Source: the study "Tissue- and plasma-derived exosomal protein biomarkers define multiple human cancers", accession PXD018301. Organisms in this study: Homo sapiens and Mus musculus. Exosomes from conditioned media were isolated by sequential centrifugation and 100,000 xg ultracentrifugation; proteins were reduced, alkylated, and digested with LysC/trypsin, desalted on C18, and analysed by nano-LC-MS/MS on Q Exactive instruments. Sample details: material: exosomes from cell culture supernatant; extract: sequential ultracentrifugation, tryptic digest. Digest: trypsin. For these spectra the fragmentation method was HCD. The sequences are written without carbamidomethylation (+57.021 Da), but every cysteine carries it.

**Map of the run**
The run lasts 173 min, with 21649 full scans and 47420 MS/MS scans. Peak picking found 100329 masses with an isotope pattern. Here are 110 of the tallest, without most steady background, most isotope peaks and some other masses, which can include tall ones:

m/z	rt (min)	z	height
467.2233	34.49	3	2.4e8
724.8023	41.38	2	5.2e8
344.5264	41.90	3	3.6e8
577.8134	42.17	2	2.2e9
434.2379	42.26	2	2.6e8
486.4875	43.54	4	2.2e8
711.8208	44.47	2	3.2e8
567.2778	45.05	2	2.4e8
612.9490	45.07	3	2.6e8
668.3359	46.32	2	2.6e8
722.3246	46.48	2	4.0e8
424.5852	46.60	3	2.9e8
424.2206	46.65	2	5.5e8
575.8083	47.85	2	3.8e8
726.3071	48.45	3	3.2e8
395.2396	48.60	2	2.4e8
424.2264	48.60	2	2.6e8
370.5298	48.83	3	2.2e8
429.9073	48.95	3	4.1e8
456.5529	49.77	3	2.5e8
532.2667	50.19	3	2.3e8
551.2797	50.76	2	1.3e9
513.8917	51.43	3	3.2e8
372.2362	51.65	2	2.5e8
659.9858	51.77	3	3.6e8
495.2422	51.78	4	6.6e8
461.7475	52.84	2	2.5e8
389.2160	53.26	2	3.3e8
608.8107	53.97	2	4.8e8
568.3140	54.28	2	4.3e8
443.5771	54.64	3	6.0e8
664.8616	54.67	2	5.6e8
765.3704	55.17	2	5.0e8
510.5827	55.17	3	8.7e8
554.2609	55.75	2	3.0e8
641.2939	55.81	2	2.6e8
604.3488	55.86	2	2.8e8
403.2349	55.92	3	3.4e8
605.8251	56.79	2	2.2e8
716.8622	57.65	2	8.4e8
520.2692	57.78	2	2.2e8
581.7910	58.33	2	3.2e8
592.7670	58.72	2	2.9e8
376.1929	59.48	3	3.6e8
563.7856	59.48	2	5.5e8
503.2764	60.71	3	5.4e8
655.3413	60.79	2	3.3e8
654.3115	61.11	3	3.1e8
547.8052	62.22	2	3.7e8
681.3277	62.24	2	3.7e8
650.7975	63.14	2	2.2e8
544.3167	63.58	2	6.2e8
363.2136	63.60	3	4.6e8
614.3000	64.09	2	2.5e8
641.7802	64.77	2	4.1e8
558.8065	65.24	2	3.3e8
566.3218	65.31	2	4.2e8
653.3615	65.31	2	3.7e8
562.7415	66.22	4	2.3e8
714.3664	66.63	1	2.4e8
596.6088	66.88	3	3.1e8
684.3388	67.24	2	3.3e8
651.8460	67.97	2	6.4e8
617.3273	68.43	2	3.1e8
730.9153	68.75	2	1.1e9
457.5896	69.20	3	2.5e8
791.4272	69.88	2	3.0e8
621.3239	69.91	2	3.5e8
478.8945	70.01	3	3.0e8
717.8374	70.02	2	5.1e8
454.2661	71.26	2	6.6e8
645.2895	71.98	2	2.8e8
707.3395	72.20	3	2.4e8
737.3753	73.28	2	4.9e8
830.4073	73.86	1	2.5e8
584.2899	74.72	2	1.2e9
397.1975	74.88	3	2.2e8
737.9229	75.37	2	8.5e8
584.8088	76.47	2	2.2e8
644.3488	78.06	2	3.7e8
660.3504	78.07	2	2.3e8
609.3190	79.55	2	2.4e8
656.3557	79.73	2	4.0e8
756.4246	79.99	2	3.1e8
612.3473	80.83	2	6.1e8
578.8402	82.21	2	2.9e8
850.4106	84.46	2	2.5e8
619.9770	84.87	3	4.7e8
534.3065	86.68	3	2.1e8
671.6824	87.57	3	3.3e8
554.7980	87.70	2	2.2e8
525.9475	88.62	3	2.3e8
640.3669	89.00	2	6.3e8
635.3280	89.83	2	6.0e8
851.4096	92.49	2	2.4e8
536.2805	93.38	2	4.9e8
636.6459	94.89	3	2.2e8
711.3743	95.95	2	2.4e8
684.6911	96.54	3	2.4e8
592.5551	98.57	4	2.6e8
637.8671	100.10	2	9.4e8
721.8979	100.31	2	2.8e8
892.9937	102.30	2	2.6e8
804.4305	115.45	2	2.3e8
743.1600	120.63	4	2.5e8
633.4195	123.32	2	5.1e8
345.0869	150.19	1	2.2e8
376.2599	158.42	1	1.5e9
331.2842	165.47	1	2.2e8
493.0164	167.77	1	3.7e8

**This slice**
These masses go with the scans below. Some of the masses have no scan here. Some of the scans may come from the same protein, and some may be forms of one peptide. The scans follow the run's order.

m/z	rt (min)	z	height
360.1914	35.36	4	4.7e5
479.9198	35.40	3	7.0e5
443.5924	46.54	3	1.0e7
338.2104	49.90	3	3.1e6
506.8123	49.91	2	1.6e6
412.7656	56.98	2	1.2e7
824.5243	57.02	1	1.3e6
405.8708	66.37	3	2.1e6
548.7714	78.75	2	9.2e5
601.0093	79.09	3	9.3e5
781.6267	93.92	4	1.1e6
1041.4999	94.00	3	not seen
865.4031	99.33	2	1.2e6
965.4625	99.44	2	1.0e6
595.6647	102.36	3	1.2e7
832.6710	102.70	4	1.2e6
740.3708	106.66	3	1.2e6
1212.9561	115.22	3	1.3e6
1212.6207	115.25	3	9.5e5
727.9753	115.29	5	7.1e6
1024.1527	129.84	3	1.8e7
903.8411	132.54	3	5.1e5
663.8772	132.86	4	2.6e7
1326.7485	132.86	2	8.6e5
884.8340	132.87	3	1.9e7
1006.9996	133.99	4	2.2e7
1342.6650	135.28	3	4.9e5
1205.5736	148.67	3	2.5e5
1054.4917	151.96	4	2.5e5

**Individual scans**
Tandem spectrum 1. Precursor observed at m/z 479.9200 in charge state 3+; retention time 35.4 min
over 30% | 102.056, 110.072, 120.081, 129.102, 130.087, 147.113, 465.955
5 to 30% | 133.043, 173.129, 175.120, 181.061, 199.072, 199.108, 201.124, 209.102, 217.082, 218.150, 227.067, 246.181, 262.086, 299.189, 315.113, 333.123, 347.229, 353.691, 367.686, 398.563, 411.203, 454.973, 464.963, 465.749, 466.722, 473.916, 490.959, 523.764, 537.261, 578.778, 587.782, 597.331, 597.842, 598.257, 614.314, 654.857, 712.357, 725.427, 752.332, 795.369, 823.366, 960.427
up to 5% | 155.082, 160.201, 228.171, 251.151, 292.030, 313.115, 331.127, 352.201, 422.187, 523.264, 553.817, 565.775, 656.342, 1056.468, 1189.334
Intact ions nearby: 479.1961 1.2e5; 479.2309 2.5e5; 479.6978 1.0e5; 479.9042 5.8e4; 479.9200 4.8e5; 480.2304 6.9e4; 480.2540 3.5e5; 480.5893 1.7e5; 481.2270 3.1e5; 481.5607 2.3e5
Explained peaks: 102.056 a1 | 110.072 immonium H | 129.102 y1-H2O | 130.087 y1-NH3 | 147.113 y1 | 155.082 int(PG) | 173.129 int(TV-CO) | 201.124 int(TV) | 209.102 int(AH) | 217.082 a2 | 227.067 b2-H2O | 228.171 y2-H2O | 246.181 y2 | 251.151 int(HL) | 299.189 y5²⁺ | 313.115 int(DSQ-H2O) | 331.127 int(DSQ) | 347.229 y3 | 398.563 y11³⁺ | 473.916 precursor-H2O³⁺ | 537.261 b10-H2O²⁺ | 553.817 y10²⁺ | 587.782 b11-H2O²⁺ | 597.331 y11²⁺ | 598.257 b5-H2O | 654.857 y12²⁺ | 725.427 y7 | 752.332 b7-H2O | 823.366 b8-H2O | 960.427 b9-H2O
Ranked matches:
- EDSQRPGAHLTVK	confident

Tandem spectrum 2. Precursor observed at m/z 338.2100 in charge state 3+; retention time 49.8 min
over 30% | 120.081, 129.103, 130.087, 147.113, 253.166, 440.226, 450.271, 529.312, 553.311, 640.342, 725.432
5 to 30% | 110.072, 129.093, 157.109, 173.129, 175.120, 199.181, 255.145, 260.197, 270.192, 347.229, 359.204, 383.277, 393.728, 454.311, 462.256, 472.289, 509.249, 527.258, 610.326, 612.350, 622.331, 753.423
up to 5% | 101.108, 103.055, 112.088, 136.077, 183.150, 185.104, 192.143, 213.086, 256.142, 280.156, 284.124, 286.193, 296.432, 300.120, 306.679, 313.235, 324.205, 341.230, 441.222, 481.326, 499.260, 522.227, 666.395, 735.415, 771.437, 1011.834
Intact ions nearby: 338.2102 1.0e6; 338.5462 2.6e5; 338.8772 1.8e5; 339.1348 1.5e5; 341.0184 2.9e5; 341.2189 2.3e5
Explained peaks: 101.108 immonium K | 112.088 immonium R-NH3 | 129.103 y1-H2O | 130.087 y1-NH3 | 147.113 y1 | 192.143 b3²⁺ | 199.181 a2 | 260.197 y2 | 280.156 y5²⁺ | 284.124 int(APD) | 300.120 int(PDS) | 341.230 int(IRA) | 347.229 y3 | 383.277 b3 | 393.728 y7²⁺ | 440.226 int(RAPD) | 450.271 y8²⁺ | 454.311 b4 | 462.256 y4 | 666.395 b6 | 725.432 a7 | 735.415 b7-H2O | 753.423 b7
Ranked matches:
- LIRAPDSLK	confident

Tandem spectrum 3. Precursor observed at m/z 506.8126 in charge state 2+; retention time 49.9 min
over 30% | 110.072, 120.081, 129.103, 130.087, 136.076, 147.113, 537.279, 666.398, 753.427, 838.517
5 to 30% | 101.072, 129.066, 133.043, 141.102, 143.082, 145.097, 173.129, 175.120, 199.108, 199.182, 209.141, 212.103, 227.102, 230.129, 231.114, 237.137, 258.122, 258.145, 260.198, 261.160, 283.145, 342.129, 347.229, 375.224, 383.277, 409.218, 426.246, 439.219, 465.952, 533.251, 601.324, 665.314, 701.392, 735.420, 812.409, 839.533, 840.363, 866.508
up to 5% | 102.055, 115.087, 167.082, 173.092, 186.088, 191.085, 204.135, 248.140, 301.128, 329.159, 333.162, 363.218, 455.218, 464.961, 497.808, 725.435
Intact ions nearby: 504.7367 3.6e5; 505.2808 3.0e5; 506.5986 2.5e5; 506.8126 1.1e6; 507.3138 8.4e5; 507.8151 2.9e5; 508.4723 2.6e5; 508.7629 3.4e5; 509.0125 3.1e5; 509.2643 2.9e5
Same neutral mass as scan 2, in a different charge state and at about the same time. The peaks in common include that scan's b3, b6, b7, y1, y2 and y3.
Explained peaks: 129.103 y1-H2O | 130.087 y1-NH3 | 147.113 y1 | 199.182 a2 | 260.198 y2 | 347.229 y3 | 383.277 b3 | 497.808 precursor-H2O²⁺ | 666.398 b6 | 725.435 a7 | 735.420 b7-H2O | 753.427 b7 | 838.517 a8 | 866.508 b8
Ranked matches:
- LIRAPDSLK	probable

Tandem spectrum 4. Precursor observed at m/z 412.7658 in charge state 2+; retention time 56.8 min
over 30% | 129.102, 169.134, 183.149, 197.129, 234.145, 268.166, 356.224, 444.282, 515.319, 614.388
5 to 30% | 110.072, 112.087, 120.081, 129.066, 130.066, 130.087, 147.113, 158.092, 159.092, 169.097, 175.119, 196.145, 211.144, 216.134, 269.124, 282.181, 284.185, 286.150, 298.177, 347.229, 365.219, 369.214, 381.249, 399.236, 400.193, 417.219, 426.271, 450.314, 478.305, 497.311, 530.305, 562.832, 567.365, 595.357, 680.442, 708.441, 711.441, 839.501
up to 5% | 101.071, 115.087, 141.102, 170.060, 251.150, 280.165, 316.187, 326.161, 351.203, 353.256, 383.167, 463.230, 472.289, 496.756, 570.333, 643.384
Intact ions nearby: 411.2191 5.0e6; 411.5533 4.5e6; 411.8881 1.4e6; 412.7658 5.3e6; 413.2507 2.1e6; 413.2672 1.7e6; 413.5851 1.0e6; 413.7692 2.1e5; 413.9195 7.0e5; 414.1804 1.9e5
Explained peaks: 129.102 y1-H2O | 130.087 y1-NH3 | 141.102 int(AP-CO) | 147.113 y1 | 169.097 int(AP) | 183.149 a2 | 211.144 b2 | 216.134 y2-H2O | 234.145 y2 | 268.166 int(VAP) | 280.165 int(PIS-H2O) | 282.181 int(API) | 298.177 int(PIS) | 347.229 y3 | 353.256 a4 | 369.214 int(APIS) | 381.249 b4 | 426.271 y4-H2O | 444.282 y4 | 478.305 b5 | 497.311 y5-H2O | 515.319 y5 | 614.388 y6
Ranked matches:
- PLVAPISK	probable
- LPVAPISK	unlikely

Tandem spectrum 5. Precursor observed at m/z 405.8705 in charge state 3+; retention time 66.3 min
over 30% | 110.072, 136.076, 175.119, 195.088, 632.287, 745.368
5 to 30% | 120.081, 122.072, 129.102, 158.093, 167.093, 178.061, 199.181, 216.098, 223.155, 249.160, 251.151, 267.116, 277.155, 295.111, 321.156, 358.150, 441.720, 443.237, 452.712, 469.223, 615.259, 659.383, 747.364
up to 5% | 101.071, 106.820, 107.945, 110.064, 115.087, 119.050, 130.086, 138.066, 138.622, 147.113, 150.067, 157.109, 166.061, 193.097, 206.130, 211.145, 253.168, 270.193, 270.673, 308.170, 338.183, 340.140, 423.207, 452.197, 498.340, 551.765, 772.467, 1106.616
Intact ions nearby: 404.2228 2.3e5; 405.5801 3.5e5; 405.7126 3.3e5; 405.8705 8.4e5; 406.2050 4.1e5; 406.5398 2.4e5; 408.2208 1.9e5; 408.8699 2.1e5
Explained peaks: 110.072 immonium H | 136.076 immonium Y | 157.109 y1-H2O | 158.093 y1-NH3 | 167.093 int(GH-CO) | 175.119 y1 | 195.088 int(GH) | 223.155 int(HI-CO) | 249.160 a2 | 251.151 int(HI) | 267.116 int(YM-CO) | 277.155 b2 | 295.111 int(YM) | 308.170 int(GHI) | 321.156 y2-NH3 | 338.183 y2 | 358.150 int(YGH) | 441.720 y6²⁺ | 452.197 y3-NH3 | 469.223 y3 | 551.765 y8²⁺ | 615.259 y4-NH3 | 632.287 y4 | 745.368 y5
Ranked matches:
- LYGHIYMYR	confident

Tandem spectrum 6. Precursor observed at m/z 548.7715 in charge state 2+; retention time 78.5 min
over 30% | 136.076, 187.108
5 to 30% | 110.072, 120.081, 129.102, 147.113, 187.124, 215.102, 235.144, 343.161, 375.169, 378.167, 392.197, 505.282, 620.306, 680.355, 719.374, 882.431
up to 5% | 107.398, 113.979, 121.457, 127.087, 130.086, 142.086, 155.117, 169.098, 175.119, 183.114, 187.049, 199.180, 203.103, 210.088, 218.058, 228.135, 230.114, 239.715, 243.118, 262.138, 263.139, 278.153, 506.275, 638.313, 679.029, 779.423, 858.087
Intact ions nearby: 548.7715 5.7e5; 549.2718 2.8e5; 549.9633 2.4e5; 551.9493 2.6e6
Explained peaks: 129.102 y1-H2O | 130.086 y1-NH3 | 136.076 immonium Y | 147.113 y1 | 187.108 a2 | 215.102 b2 | 228.135 int(NL) | 235.144 int(VY-CO) | 263.139 int(VY) | 278.153 y2 | 343.161 int(NLD) | 375.169 y3-H2O | 378.167 b3 | 620.306 y5 | 719.374 y6 | 882.431 y7
Ranked matches:
- DVYVNLDMK	confident

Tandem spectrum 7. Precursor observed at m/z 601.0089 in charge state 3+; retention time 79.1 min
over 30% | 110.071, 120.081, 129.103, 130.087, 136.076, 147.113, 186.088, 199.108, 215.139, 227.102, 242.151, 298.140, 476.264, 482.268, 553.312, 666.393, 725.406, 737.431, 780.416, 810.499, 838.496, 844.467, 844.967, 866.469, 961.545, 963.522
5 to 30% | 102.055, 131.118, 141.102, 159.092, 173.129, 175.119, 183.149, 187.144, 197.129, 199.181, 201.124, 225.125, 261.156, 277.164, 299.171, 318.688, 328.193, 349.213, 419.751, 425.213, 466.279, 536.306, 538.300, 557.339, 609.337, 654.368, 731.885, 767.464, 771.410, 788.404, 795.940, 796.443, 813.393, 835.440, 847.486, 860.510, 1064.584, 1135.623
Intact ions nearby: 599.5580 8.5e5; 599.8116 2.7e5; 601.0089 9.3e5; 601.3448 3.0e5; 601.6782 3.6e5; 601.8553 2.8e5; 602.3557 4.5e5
Explained peaks: 102.055 immonium E | 129.103 y1-H2O | 130.087 y1-NH3 | 136.076 immonium Y | 147.113 y1 | 159.092 immonium W | 173.129 int(IS-CO) | 183.149 a2 | 199.108 int(PE-CO) | 201.124 int(IS) | 225.125 y3-NH3²⁺ | 227.102 int(PE) | 298.140 int(APE) | 419.751 b7²⁺ | 466.279 y3 | 482.268 y8²⁺ | 553.312 y4 | 654.368 int(PIRWT) | 666.393 y5 | 725.406 int(PIRWTA) | 737.431 y6 | 767.464 b6 | 795.940 y13²⁺ | 796.443 y13²⁺+i | 810.499 a7 | 838.496 b7 | 844.467 y14²⁺ | 844.967 y14²⁺+i | 866.469 y7 | 963.522 y8 | 1064.584 b9 | 1135.623 b10
Ranked matches:
- IPIRWTAPEAISYRK	confident

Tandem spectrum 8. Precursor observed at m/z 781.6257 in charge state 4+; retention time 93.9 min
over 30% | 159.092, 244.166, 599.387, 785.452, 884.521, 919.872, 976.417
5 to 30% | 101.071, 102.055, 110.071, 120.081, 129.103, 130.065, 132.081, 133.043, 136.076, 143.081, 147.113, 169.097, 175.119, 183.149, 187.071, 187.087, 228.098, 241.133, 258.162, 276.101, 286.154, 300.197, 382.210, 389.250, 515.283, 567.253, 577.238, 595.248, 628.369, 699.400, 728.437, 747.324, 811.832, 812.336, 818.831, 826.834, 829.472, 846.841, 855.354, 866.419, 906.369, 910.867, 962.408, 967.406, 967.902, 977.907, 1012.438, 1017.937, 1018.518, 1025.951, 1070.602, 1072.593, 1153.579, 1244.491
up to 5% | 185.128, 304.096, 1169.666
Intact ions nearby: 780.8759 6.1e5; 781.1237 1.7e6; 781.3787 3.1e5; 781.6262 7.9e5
Explained peaks: 102.055 a1 | 133.043 immonium C(cam) | 136.076 immonium Y | 159.092 immonium W | 175.119 y1 | 187.071 int(GE) | 258.162 int(VW-CO) | 286.154 int(VW) | 300.197 y5²⁺ | 389.250 y3 | 599.387 y5 | 728.437 y6 | 747.324 b15²⁺ | 785.452 y7 | 818.831 b16-NH3²⁺ | 884.521 y8 | 1017.937 b20-NH3²⁺ | 1070.602 y9 | 1169.666 y10
Ranked matches:
- ESPSGYLRSGEGDTGCGELVWVGEPLTLR selected as M+2	probable

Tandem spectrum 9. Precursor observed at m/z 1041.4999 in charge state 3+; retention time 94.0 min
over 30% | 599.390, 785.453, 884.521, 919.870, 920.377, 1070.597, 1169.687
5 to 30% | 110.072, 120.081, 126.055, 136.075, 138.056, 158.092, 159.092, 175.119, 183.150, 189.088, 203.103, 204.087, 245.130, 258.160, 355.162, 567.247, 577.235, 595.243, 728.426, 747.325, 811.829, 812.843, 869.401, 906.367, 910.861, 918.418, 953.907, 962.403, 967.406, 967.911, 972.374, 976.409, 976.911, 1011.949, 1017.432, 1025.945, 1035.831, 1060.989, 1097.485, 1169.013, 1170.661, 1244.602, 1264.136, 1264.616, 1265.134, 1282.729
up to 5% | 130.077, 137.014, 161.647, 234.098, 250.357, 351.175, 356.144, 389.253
Explained peaks: 136.075 immonium Y | 158.092 y1-NH3 | 159.092 immonium W | 175.119 y1 | 189.088 a2 | 389.253 y3 | 599.390 y5 | 728.426 y6 | 747.325 b15²⁺ | 785.453 y7 | 884.521 y8 | 920.377 b18²⁺ | 967.911 b19-H2O²⁺ | 976.911 b19²⁺ | 1017.432 b20-H2O²⁺ | 1070.597 y9 | 1169.013 b22²⁺ | 1169.687 y10 | 1282.729 y11
Ranked matches:
- ESPSGYLRSGEGDTGCGELVWVGEPLTLR selected as M+1	probable

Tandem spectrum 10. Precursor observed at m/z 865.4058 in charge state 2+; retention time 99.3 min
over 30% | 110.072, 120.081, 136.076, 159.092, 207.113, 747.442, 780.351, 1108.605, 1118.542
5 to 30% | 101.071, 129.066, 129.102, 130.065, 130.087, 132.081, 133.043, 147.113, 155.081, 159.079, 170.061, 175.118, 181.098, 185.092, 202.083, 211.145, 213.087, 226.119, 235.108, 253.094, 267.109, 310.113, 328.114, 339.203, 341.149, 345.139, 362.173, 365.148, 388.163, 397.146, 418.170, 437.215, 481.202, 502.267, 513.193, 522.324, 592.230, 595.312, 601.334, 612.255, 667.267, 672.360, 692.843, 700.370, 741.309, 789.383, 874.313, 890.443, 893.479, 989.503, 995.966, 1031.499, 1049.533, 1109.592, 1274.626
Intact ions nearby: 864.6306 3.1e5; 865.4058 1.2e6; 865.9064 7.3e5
Explained peaks: 101.071 immonium Q | 110.072 immonium H | 120.081 immonium F | 129.102 y1-H2O | 130.087 y1-NH3 | 147.113 y1 | 185.092 a2 | 213.087 b2 | 328.114 b3 | 437.215 y8-NH3²⁺ | 513.193 b5 | 595.312 y5 | 612.255 b6 | 692.843 y13-H2O²⁺ | 741.309 b7 | 789.383 y7 | 890.443 y8 | 989.503 y9 | 1118.542 y10 | 1274.626 y12
Ranked matches:
- DPDQGVEVTGHFETAK	confident

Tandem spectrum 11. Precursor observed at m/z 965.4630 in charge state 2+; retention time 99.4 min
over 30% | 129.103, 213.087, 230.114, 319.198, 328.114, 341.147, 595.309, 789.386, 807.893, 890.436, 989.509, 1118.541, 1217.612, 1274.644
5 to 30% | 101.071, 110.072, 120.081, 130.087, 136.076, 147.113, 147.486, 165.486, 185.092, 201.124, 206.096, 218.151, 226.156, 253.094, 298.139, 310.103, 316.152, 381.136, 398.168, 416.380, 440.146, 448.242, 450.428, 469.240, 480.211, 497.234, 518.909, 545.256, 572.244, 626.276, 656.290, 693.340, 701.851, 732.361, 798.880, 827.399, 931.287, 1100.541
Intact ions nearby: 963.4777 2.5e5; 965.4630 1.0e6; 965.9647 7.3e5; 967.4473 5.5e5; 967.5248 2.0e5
Compared with scan 10, this peptide measures about 200.11 Da heavier. Recurring here: scan 10's y1, y5, y7, y8, y9, y10 and y12.
Explained peaks: 101.071 immonium Q | 110.072 immonium H | 120.081 immonium F | 129.103 y1-H2O | 130.087 y1-NH3 | 147.113 y1 | 185.092 int(DP-CO) | 201.124 b2 | 213.087 int(DP) | 218.151 y2 | 298.139 b3-H2O | 316.152 b3 | 319.198 y3 | 328.114 int(DPD) | 341.147 int(PDQ) | 398.168 int(PDQG) | 448.242 y4 | 497.234 int(PDQGV) | 595.309 y5 | 626.276 int(PDQGVE) | 656.290 b6 | 693.340 y13-NH3²⁺ | 701.851 y13²⁺ | 732.361 y6 | 789.386 y7 | 798.880 y15-H2O²⁺ | 807.893 y15²⁺ | 890.436 y8 | 989.509 y9 | 1100.541 y10-H2O | 1118.541 y10 | 1217.612 y11 | 1274.644 y12
Ranked matches:
- LSDPDQGVEVTGHFETAK	confident

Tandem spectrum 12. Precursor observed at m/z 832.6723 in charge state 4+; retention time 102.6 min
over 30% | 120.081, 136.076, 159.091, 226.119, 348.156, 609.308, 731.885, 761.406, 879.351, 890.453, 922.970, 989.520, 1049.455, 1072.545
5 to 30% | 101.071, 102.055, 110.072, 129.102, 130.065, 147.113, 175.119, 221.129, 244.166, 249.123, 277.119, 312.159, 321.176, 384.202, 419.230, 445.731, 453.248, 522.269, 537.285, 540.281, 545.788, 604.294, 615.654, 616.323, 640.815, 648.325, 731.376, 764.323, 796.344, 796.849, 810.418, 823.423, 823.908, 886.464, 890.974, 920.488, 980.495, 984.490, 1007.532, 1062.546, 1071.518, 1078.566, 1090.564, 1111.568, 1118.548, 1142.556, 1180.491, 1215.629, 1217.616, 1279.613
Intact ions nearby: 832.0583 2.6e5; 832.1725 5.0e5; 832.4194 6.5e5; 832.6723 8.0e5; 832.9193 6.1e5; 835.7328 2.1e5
Explained peaks: 101.071 immonium Q | 102.055 immonium E | 110.072 immonium H | 120.081 immonium F | 159.091 immonium W | 175.119 y1 | 221.129 int(TF-CO) | 226.119 int(PQ) | 249.123 int(TF) | 277.119 int(FE) | 348.156 int(VM(+15.99)T) | 445.731 b7²⁺ | 453.248 int(PQVQ) | 522.269 y4 | 545.788 b9²⁺ | 615.654 y16³⁺ | 648.325 b5 | 761.406 b6 | 810.418 y14²⁺ | 890.453 b7 | 890.974 y16-CH4SO²⁺ | 920.488 y8-CH4SO | 922.970 y16²⁺ | 984.490 y8 | 989.520 b8 | 1071.518 y9 | 1072.545 b9-H2O | 1078.566 y10-CH4SO | 1090.564 b9 | 1118.548 b19-H2O²⁺ | 1142.556 y10 | 1279.613 y11
Ranked matches:
- ARFSWIEVTFENPQVQIHASPEHVVM(+15.99)TR selected as M+3	possible
- ARFSWIEVTFEN(+0.98)PQVQIHASPEHVVM(+15.99)TR selected as M+2	unlikely

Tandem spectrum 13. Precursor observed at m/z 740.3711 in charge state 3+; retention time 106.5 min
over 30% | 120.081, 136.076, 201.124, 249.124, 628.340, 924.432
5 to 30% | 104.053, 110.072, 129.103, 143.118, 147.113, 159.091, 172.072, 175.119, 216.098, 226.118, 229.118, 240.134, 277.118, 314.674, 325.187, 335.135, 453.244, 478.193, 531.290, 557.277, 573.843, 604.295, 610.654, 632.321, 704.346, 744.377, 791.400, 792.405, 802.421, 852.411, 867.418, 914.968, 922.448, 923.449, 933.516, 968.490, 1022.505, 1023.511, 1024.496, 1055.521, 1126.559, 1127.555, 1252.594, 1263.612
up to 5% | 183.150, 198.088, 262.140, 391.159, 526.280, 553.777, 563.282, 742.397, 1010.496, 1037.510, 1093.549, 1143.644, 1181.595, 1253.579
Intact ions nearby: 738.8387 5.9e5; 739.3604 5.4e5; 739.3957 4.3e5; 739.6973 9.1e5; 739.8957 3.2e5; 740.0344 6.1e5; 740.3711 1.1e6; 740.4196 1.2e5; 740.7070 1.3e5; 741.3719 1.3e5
Explained peaks: 104.053 immonium M | 110.072 immonium H | 120.081 immonium F | 175.119 y1 | 249.124 a2 | 277.118 b2 | 325.187 int(PQV) | 391.159 b3 | 453.244 int(PQVQ) | 632.321 y11²⁺ | 742.397 y6 | 744.377 y13-NH3²⁺ | 802.421 y14²⁺ | 914.968 y16²⁺ | 968.490 y8 | 1037.510 y9-H2O | 1055.521 y9 | 1093.549 b9 | 1126.559 y10 | 1263.612 y11
Ranked matches:
- FENPQVQIHASPEHVVMTR	confident

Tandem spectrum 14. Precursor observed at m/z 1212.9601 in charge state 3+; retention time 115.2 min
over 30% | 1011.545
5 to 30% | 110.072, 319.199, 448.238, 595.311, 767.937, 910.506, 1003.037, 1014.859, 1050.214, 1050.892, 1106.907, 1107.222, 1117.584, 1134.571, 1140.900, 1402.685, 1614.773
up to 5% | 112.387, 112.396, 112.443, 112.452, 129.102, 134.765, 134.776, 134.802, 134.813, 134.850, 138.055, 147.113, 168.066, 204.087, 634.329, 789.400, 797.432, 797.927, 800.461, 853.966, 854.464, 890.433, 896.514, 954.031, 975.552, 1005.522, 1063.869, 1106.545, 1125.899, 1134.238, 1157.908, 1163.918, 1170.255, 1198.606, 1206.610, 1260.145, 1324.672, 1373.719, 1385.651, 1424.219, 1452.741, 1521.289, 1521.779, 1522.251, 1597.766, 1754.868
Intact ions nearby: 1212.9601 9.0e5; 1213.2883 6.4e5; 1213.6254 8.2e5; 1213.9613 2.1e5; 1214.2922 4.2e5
Explained peaks: 110.072 immonium H | 129.102 y1-H2O | 147.113 y1 | 319.199 y3 | 448.238 y4 | 595.311 y5 | 634.329 b10²⁺ | 789.400 y7 | 797.432 b13²⁺ | 797.927 b13²⁺+i | 853.966 b14²⁺ | 854.464 b14²⁺+i | 890.433 y8 | 910.506 b15²⁺ | 954.031 b16²⁺ | 1003.037 b17-NH3²⁺ | 1011.545 b17²⁺ | 1117.584 b19²⁺ | 1206.610 precursor-H2O³⁺ | 1373.719 b24²⁺ | 1385.651 y13-NH3 | 1402.685 y13 | 1424.219 b25²⁺ | 1452.741 b26²⁺ | 1521.289 b27²⁺ | 1521.779 b27²⁺+i | 1597.766 y15-NH3 | 1614.773 y15
Ranked matches:
- LCVDLRRPQELVNLLSDPDQGVEVTGHFETAK selected as M+1	probable

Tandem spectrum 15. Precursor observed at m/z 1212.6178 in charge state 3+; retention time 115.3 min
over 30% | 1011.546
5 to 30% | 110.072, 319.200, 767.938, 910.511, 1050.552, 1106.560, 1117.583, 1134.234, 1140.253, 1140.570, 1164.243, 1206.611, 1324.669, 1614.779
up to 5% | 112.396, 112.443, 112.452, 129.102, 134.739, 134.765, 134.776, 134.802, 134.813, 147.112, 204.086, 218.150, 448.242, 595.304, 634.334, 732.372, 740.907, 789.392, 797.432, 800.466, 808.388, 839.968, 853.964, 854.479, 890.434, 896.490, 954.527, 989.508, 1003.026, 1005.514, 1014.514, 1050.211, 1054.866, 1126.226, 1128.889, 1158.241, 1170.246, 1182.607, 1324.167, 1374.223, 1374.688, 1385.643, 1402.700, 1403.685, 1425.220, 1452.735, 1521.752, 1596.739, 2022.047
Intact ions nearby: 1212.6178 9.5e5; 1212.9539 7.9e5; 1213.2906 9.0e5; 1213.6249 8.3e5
Relative to scan 11, the neutral mass is about 1705.92 Da heavier. Recurring here: that scan's y2, y3, y4, y5, y6, y7, y8 and y9. Shifted by that mass: scan 11's b3 to 2022.047 (b17 here).
Explained peaks: 110.072 immonium H | 129.102 y1-H2O | 147.112 y1 | 218.150 y2 | 319.200 y3 | 448.242 y4 | 595.304 y5 | 634.334 b10²⁺ | 732.372 y6 | 789.392 y7 | 797.432 b13²⁺ | 853.964 b14²⁺ | 890.434 y8 | 896.490 b7-NH3 | 910.511 b15²⁺ | 989.508 y9 | 1003.026 b17-NH3²⁺ | 1011.546 b17²⁺ | 1117.583 b19²⁺ | 1206.611 precursor-H2O³⁺ | 1324.167 b23²⁺ | 1324.669 b23²⁺+i | 1402.700 y13 | 1452.735 b26²⁺ | 1596.739 y15-H2O | 1614.779 y15 | 2022.047 b17
Ranked matches:
- LCVDLRRPQELVNLLSDPDQGVEVTGHFETAK	probable

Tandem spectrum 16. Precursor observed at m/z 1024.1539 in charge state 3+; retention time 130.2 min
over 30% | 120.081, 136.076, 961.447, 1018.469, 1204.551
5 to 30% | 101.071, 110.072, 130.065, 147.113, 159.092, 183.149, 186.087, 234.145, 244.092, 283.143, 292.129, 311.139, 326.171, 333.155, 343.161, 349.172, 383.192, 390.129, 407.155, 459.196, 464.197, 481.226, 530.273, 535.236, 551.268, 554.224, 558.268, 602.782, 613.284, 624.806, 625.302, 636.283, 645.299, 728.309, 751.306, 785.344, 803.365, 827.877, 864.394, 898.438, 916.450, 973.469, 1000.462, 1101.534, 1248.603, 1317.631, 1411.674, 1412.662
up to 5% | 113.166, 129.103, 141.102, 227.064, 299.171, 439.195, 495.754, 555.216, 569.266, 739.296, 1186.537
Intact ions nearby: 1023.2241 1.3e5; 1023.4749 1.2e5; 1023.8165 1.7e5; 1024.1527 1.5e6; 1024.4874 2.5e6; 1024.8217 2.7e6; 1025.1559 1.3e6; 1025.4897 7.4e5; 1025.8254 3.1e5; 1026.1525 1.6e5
Explained peaks: 101.071 immonium Q | 110.072 immonium H | 120.081 immonium F | 129.103 y1-H2O | 136.076 immonium Y | 147.113 y1 | 159.092 immonium W | 186.087 int(GQ) | 234.145 y2 | 244.092 int(QD) | 283.143 int(FY-CO) | 292.129 int(YQ) | 299.171 int(LGQ) | 311.139 int(FY) | 326.171 int(PLD) | 333.155 int(GQF) | 343.161 int(QDV) | 349.172 y3 | 383.192 int(GPLD) | 407.155 int(YQD) | 439.195 int(QFY) | 459.196 b4 | 464.197 y4 | 481.226 y9²⁺ | 530.273 a5 | 535.236 y5 | 551.268 b11²⁺ | 554.224 int(FYQD) | 558.268 b5 | 602.782 y11²⁺ | 613.284 int(PLDTAD) | 624.806 b12²⁺ | 625.302 b12²⁺+i | 636.283 y6 | 645.299 b6 | 751.306 y7 | 803.365 b8 | 827.877 b15²⁺ | 864.394 y8 | 898.438 b9-H2O | 916.450 b9 | 961.447 y9 | 973.469 b10 | 1000.462 y10-H2O | 1018.469 y10 | 1101.534 b11 | 1186.537 y11-H2O | 1204.551 y11 | 1248.603 b12 | 1317.631 y12 | 1411.674 b13
Ranked matches:
- FSSHVSGTLGQFYQDVLWGPLDTADDSK	confident

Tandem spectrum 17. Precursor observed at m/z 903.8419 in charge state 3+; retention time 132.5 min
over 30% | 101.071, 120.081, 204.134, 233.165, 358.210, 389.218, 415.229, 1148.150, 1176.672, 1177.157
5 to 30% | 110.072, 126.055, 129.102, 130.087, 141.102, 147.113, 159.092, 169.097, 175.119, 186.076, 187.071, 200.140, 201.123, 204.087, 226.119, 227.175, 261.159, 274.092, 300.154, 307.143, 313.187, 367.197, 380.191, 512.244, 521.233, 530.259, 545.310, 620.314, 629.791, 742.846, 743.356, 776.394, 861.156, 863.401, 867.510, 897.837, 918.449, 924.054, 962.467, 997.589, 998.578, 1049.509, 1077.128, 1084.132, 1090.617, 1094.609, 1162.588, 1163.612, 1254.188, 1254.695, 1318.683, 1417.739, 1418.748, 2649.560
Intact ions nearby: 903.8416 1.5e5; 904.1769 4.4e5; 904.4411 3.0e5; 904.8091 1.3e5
Explained peaks: none made
Ranked matches: no confident match

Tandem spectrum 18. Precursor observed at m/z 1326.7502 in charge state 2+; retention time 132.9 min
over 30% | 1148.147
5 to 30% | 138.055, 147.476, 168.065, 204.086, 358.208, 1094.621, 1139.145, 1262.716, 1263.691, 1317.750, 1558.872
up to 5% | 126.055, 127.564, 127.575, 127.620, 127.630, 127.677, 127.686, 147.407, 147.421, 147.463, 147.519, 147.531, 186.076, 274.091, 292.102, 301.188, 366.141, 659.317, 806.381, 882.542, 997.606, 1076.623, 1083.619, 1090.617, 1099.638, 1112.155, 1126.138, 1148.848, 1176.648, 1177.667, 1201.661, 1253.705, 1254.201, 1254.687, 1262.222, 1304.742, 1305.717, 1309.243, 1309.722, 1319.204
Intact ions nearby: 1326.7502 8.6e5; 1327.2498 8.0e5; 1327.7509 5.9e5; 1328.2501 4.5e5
Explained peaks: 301.188 y3 | 358.208 y4 | 659.317 y6 | 806.381 y7 | 882.542 b8 | 997.606 b18²⁺ | 1076.623 b10-H2O | 1090.617 b19²⁺ | 1094.621 b10 | 1139.145 b20-H2O²⁺ | 1148.147 b20²⁺ | 1176.648 b21²⁺ | 1253.705 b23²⁺ | 1262.222 y23²⁺ | 1317.750 precursor-H2O²⁺ | 1558.872 y14
Ranked matches:
- EGLLLLSRPDRVTIGLLFWDGPGK	probable

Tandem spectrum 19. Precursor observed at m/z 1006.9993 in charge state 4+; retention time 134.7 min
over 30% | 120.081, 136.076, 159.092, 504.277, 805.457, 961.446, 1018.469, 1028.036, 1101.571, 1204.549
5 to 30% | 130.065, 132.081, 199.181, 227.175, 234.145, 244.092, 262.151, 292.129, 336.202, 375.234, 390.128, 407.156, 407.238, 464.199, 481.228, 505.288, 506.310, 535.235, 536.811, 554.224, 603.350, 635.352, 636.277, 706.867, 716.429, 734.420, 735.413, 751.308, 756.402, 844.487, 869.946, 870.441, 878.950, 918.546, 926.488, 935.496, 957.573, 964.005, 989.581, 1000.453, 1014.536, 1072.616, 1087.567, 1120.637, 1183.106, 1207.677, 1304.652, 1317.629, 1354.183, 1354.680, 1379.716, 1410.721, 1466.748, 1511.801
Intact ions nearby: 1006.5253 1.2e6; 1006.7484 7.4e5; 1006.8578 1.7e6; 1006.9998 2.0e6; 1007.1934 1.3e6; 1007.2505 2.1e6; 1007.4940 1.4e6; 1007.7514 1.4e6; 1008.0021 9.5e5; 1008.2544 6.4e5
Explained peaks: 120.081 immonium F | 136.076 immonium Y | 159.092 immonium W | 199.181 a2 | 227.175 b2 | 234.145 y2 | 244.092 int(QD) | 292.129 int(YQ) | 407.156 int(YQD) | 464.199 y4 | 481.228 y9²⁺ | 535.235 y5 | 554.224 int(FYQD) | 706.867 b12²⁺ | 751.308 y7 | 756.402 b13²⁺ | 869.946 b16-H2O²⁺ | 870.441 b16-NH3²⁺ | 878.950 b16²⁺ | 926.488 b17-H2O²⁺ | 935.496 b17²⁺ | 961.446 y9 | 964.005 b18²⁺ | 1000.453 y10-H2O | 1018.469 y10 | 1028.036 b19²⁺ | 1101.571 b20²⁺ | 1183.106 b21²⁺ | 1204.549 y11 | 1304.652 b23²⁺ | 1317.629 y12 | 1354.183 b24²⁺ | 1354.680 b24²⁺+i | 1410.721 b25²⁺ | 1511.801 b13
Ranked matches:
- LLLQNTDRFSSHVSGTLGQFYQDVLWGPLDTADDSK selected as M+1	confident

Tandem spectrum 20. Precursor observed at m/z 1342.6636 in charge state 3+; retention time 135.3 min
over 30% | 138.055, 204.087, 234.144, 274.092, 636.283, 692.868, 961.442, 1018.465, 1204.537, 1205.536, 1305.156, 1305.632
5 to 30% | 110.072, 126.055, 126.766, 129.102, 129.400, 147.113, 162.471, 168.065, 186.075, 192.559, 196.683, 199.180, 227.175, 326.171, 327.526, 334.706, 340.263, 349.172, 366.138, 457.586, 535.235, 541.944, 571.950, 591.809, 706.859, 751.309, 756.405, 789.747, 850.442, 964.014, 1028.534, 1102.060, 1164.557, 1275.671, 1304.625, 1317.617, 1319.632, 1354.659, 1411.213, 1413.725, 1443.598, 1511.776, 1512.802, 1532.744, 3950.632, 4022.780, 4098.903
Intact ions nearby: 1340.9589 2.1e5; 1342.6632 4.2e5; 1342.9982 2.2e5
Explained peaks: 110.072 immonium H | 129.102 y1-H2O | 147.113 y1 | 199.180 a2 | 227.175 b2 | 234.144 y2 | 326.171 int(PLD) | 340.263 b3 | 349.172 y3 | 535.235 y5 | 636.283 y6 | 706.859 b12²⁺ | 751.309 y7 | 756.405 b13²⁺ | 961.442 y9 | 964.014 b18²⁺ | 1018.465 y10 | 1028.534 b19²⁺ | 1102.060 b20²⁺ | 1204.537 y11 | 1205.536 y22-NH3²⁺ | 1275.671 b11 | 1304.625 y35³⁺ | 1305.156 b23²⁺ | 1317.617 y12 | 1354.659 b24²⁺ | 1411.213 b25²⁺ | 1511.776 b13 | 1532.744 b27²⁺
Ranked matches:
- LLLQNTDRFSSHVSGTLGQ(+0.98)FYQDVLWGPLDTADDSK selected as M+1	probable

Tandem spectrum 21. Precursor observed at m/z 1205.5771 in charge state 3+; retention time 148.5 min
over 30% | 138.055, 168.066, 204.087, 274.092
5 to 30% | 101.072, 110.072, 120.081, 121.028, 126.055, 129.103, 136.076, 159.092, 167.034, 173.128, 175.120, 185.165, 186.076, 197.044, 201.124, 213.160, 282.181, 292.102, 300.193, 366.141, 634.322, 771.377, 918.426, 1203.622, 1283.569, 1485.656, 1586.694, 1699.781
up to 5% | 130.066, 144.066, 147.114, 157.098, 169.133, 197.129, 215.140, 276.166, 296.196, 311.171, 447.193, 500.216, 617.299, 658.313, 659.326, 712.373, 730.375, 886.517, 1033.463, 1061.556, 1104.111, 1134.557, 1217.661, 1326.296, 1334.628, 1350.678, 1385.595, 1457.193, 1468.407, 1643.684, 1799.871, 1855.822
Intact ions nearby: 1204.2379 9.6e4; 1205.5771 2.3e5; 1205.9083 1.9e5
Explained peaks: 101.072 immonium Q | 110.072 immonium H | 120.081 immonium F | 136.076 immonium Y | 159.092 immonium W | 175.120 y1 | 185.165 a2 | 213.160 b2 | 276.166 y2 | 282.181 b3-H2O | 300.193 b3 | 447.193 int(SLMD) | 617.299 y5-NH3 | 634.322 y5 | 712.373 b7-H2O | 730.375 b7 | 771.377 y6 | 918.426 y7 | 1033.463 y8 | 1283.569 y10 | 1485.656 y12 | 1586.694 y13 | 1699.781 y14
Ranked matches:
- VLSLMDAVDWQEGEEIVITTTSYDFHQTETR selected as M+1	probable

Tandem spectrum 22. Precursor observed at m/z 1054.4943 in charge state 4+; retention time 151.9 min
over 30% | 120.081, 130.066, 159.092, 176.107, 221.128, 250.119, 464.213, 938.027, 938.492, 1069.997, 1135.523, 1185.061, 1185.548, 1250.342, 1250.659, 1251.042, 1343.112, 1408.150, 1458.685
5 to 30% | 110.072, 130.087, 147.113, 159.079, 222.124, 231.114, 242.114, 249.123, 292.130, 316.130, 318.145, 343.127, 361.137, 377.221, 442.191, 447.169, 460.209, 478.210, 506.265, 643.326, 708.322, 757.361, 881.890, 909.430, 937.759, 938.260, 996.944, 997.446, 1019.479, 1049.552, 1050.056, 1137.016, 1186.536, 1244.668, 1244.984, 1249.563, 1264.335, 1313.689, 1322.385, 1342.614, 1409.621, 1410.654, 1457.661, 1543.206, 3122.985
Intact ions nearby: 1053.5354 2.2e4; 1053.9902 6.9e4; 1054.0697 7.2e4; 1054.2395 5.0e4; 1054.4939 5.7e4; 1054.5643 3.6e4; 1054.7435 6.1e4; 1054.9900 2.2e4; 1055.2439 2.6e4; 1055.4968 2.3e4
Explained peaks: 110.072 immonium H | 120.081 immonium F | 130.087 y1-NH3 | 147.113 y1 | 159.092 immonium W | 221.128 a2 | 231.114 b2-H2O | 249.123 b2 | 292.130 int(SFG) | 316.130 int(WE) | 318.145 b3-H2O | 361.137 int(SASD) | 377.221 y3 | 447.169 int(MWE) | 478.210 int(WSFG) | 506.265 y4 | 643.326 y5 | 708.322 b7 | 757.361 y6 | 909.430 y14²⁺ | 1019.479 y16²⁺ | 1069.997 y17²⁺ | 1135.523 y18²⁺ | 1185.061 y19²⁺ | 1249.563 y20²⁺ | 1342.614 y21²⁺ | 1343.112 y21²⁺+i | 1408.150 y22²⁺ | 1457.661 y23²⁺
Ranked matches:
- FTSASDVWSFGIVMWEVMTYGERPYWELSNHEVMK selected as M+3	probable

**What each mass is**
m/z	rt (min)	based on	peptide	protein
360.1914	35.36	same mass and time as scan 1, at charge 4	EDSQRPGAHLTVK	HNRNPA1 (or a close relative)
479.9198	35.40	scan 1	EDSQRPGAHLTVK	HNRNPA1 (or a close relative)
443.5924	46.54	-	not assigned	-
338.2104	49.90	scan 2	LIRAPDSLK	EPHA2
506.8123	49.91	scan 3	LIRAPDSLK	EPHA2
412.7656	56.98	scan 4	PLVAPISK	GALNT7
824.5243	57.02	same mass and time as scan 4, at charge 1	PLVAPISK	GALNT7
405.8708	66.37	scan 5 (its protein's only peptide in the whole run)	LYGHIYMYR	UROC1 (rests on one peptide)
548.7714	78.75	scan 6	DVYVNLDMK	F11
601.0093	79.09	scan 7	IPIRWTAPEAISYRK	EPHA2
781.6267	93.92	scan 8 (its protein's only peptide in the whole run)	ESPSGYLRSGEGDTGCGELVWVGEPLTLR selected as M+2	MYOC (rests on one peptide)
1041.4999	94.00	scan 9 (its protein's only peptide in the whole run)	ESPSGYLRSGEGDTGCGELVWVGEPLTLR selected as M+1	MYOC (rests on one peptide)
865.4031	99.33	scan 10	DPDQGVEVTGHFETAK	ITIH4 of Bos taurus, a contaminant
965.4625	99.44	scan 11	LSDPDQGVEVTGHFETAK	ITIH4 of Bos taurus, a contaminant
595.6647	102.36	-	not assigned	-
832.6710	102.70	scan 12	ARFSWIEVTFENPQVQIHASPEHVVM(+15.99)TR selected as M+3 (uncertain)	ITIH4 of Bos taurus, a contaminant
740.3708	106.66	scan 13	FENPQVQIHASPEHVVMTR	ITIH4 of Bos taurus, a contaminant
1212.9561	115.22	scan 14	LCVDLRRPQELVNLLSDPDQGVEVTGHFETAK selected as M+1	ITIH4 of Bos taurus, a contaminant
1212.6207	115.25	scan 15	LCVDLRRPQELVNLLSDPDQGVEVTGHFETAK	ITIH4 of Bos taurus, a contaminant
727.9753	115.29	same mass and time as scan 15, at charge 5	LCVDLRRPQELVNLLSDPDQGVEVTGHFETAK	ITIH4 of Bos taurus, a contaminant
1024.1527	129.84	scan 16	FSSHVSGTLGQFYQDVLWGPLDTADDSK	ITIH4 of Bos taurus, a contaminant
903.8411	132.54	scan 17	not assigned	-
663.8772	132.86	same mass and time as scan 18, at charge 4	EGLLLLSRPDRVTIGLLFWDGPGK	ITIH4 of Bos taurus, a contaminant
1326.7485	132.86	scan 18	EGLLLLSRPDRVTIGLLFWDGPGK	ITIH4 of Bos taurus, a contaminant
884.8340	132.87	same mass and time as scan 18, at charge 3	EGLLLLSRPDRVTIGLLFWDGPGK	ITIH4 of Bos taurus, a contaminant
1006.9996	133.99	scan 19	LLLQNTDRFSSHVSGTLGQFYQDVLWGPLDTADDSK selected as M+1	ITIH4 of Bos taurus, a contaminant
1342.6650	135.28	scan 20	LLLQNTDRFSSHVSGTLGQ(+0.98)FYQDVLWGPLDTADDSK selected as M+1	ITIH4 of Bos taurus, a contaminant
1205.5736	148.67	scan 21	VLSLMDAVDWQEGEEIVITTTSYDFHQTETR selected as M+1	PKHD1L1
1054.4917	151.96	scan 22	FTSASDVWSFGIVMWEVMTYGERPYWELSNHEVMK selected as M+3	EPHA2

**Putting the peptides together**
- Scans 2, 3, 7 and 22: 3 peptides of Ephrin type-A receptor 2 (EPHA2, P29317). These scans cover residues 779-828 and 874-882 of its 976 residues.
- Scans 10, 11, 12, 13, 14, 15, 16, 18, 19 and 20: 8 peptides of Inter-alpha-trypsin inhibitor heavy chain H4 (ITIH4, Q3T052, Bos taurus), a common contaminant. These scans cover residues 732-791, 818-841 and 845-880 of its 916 residues.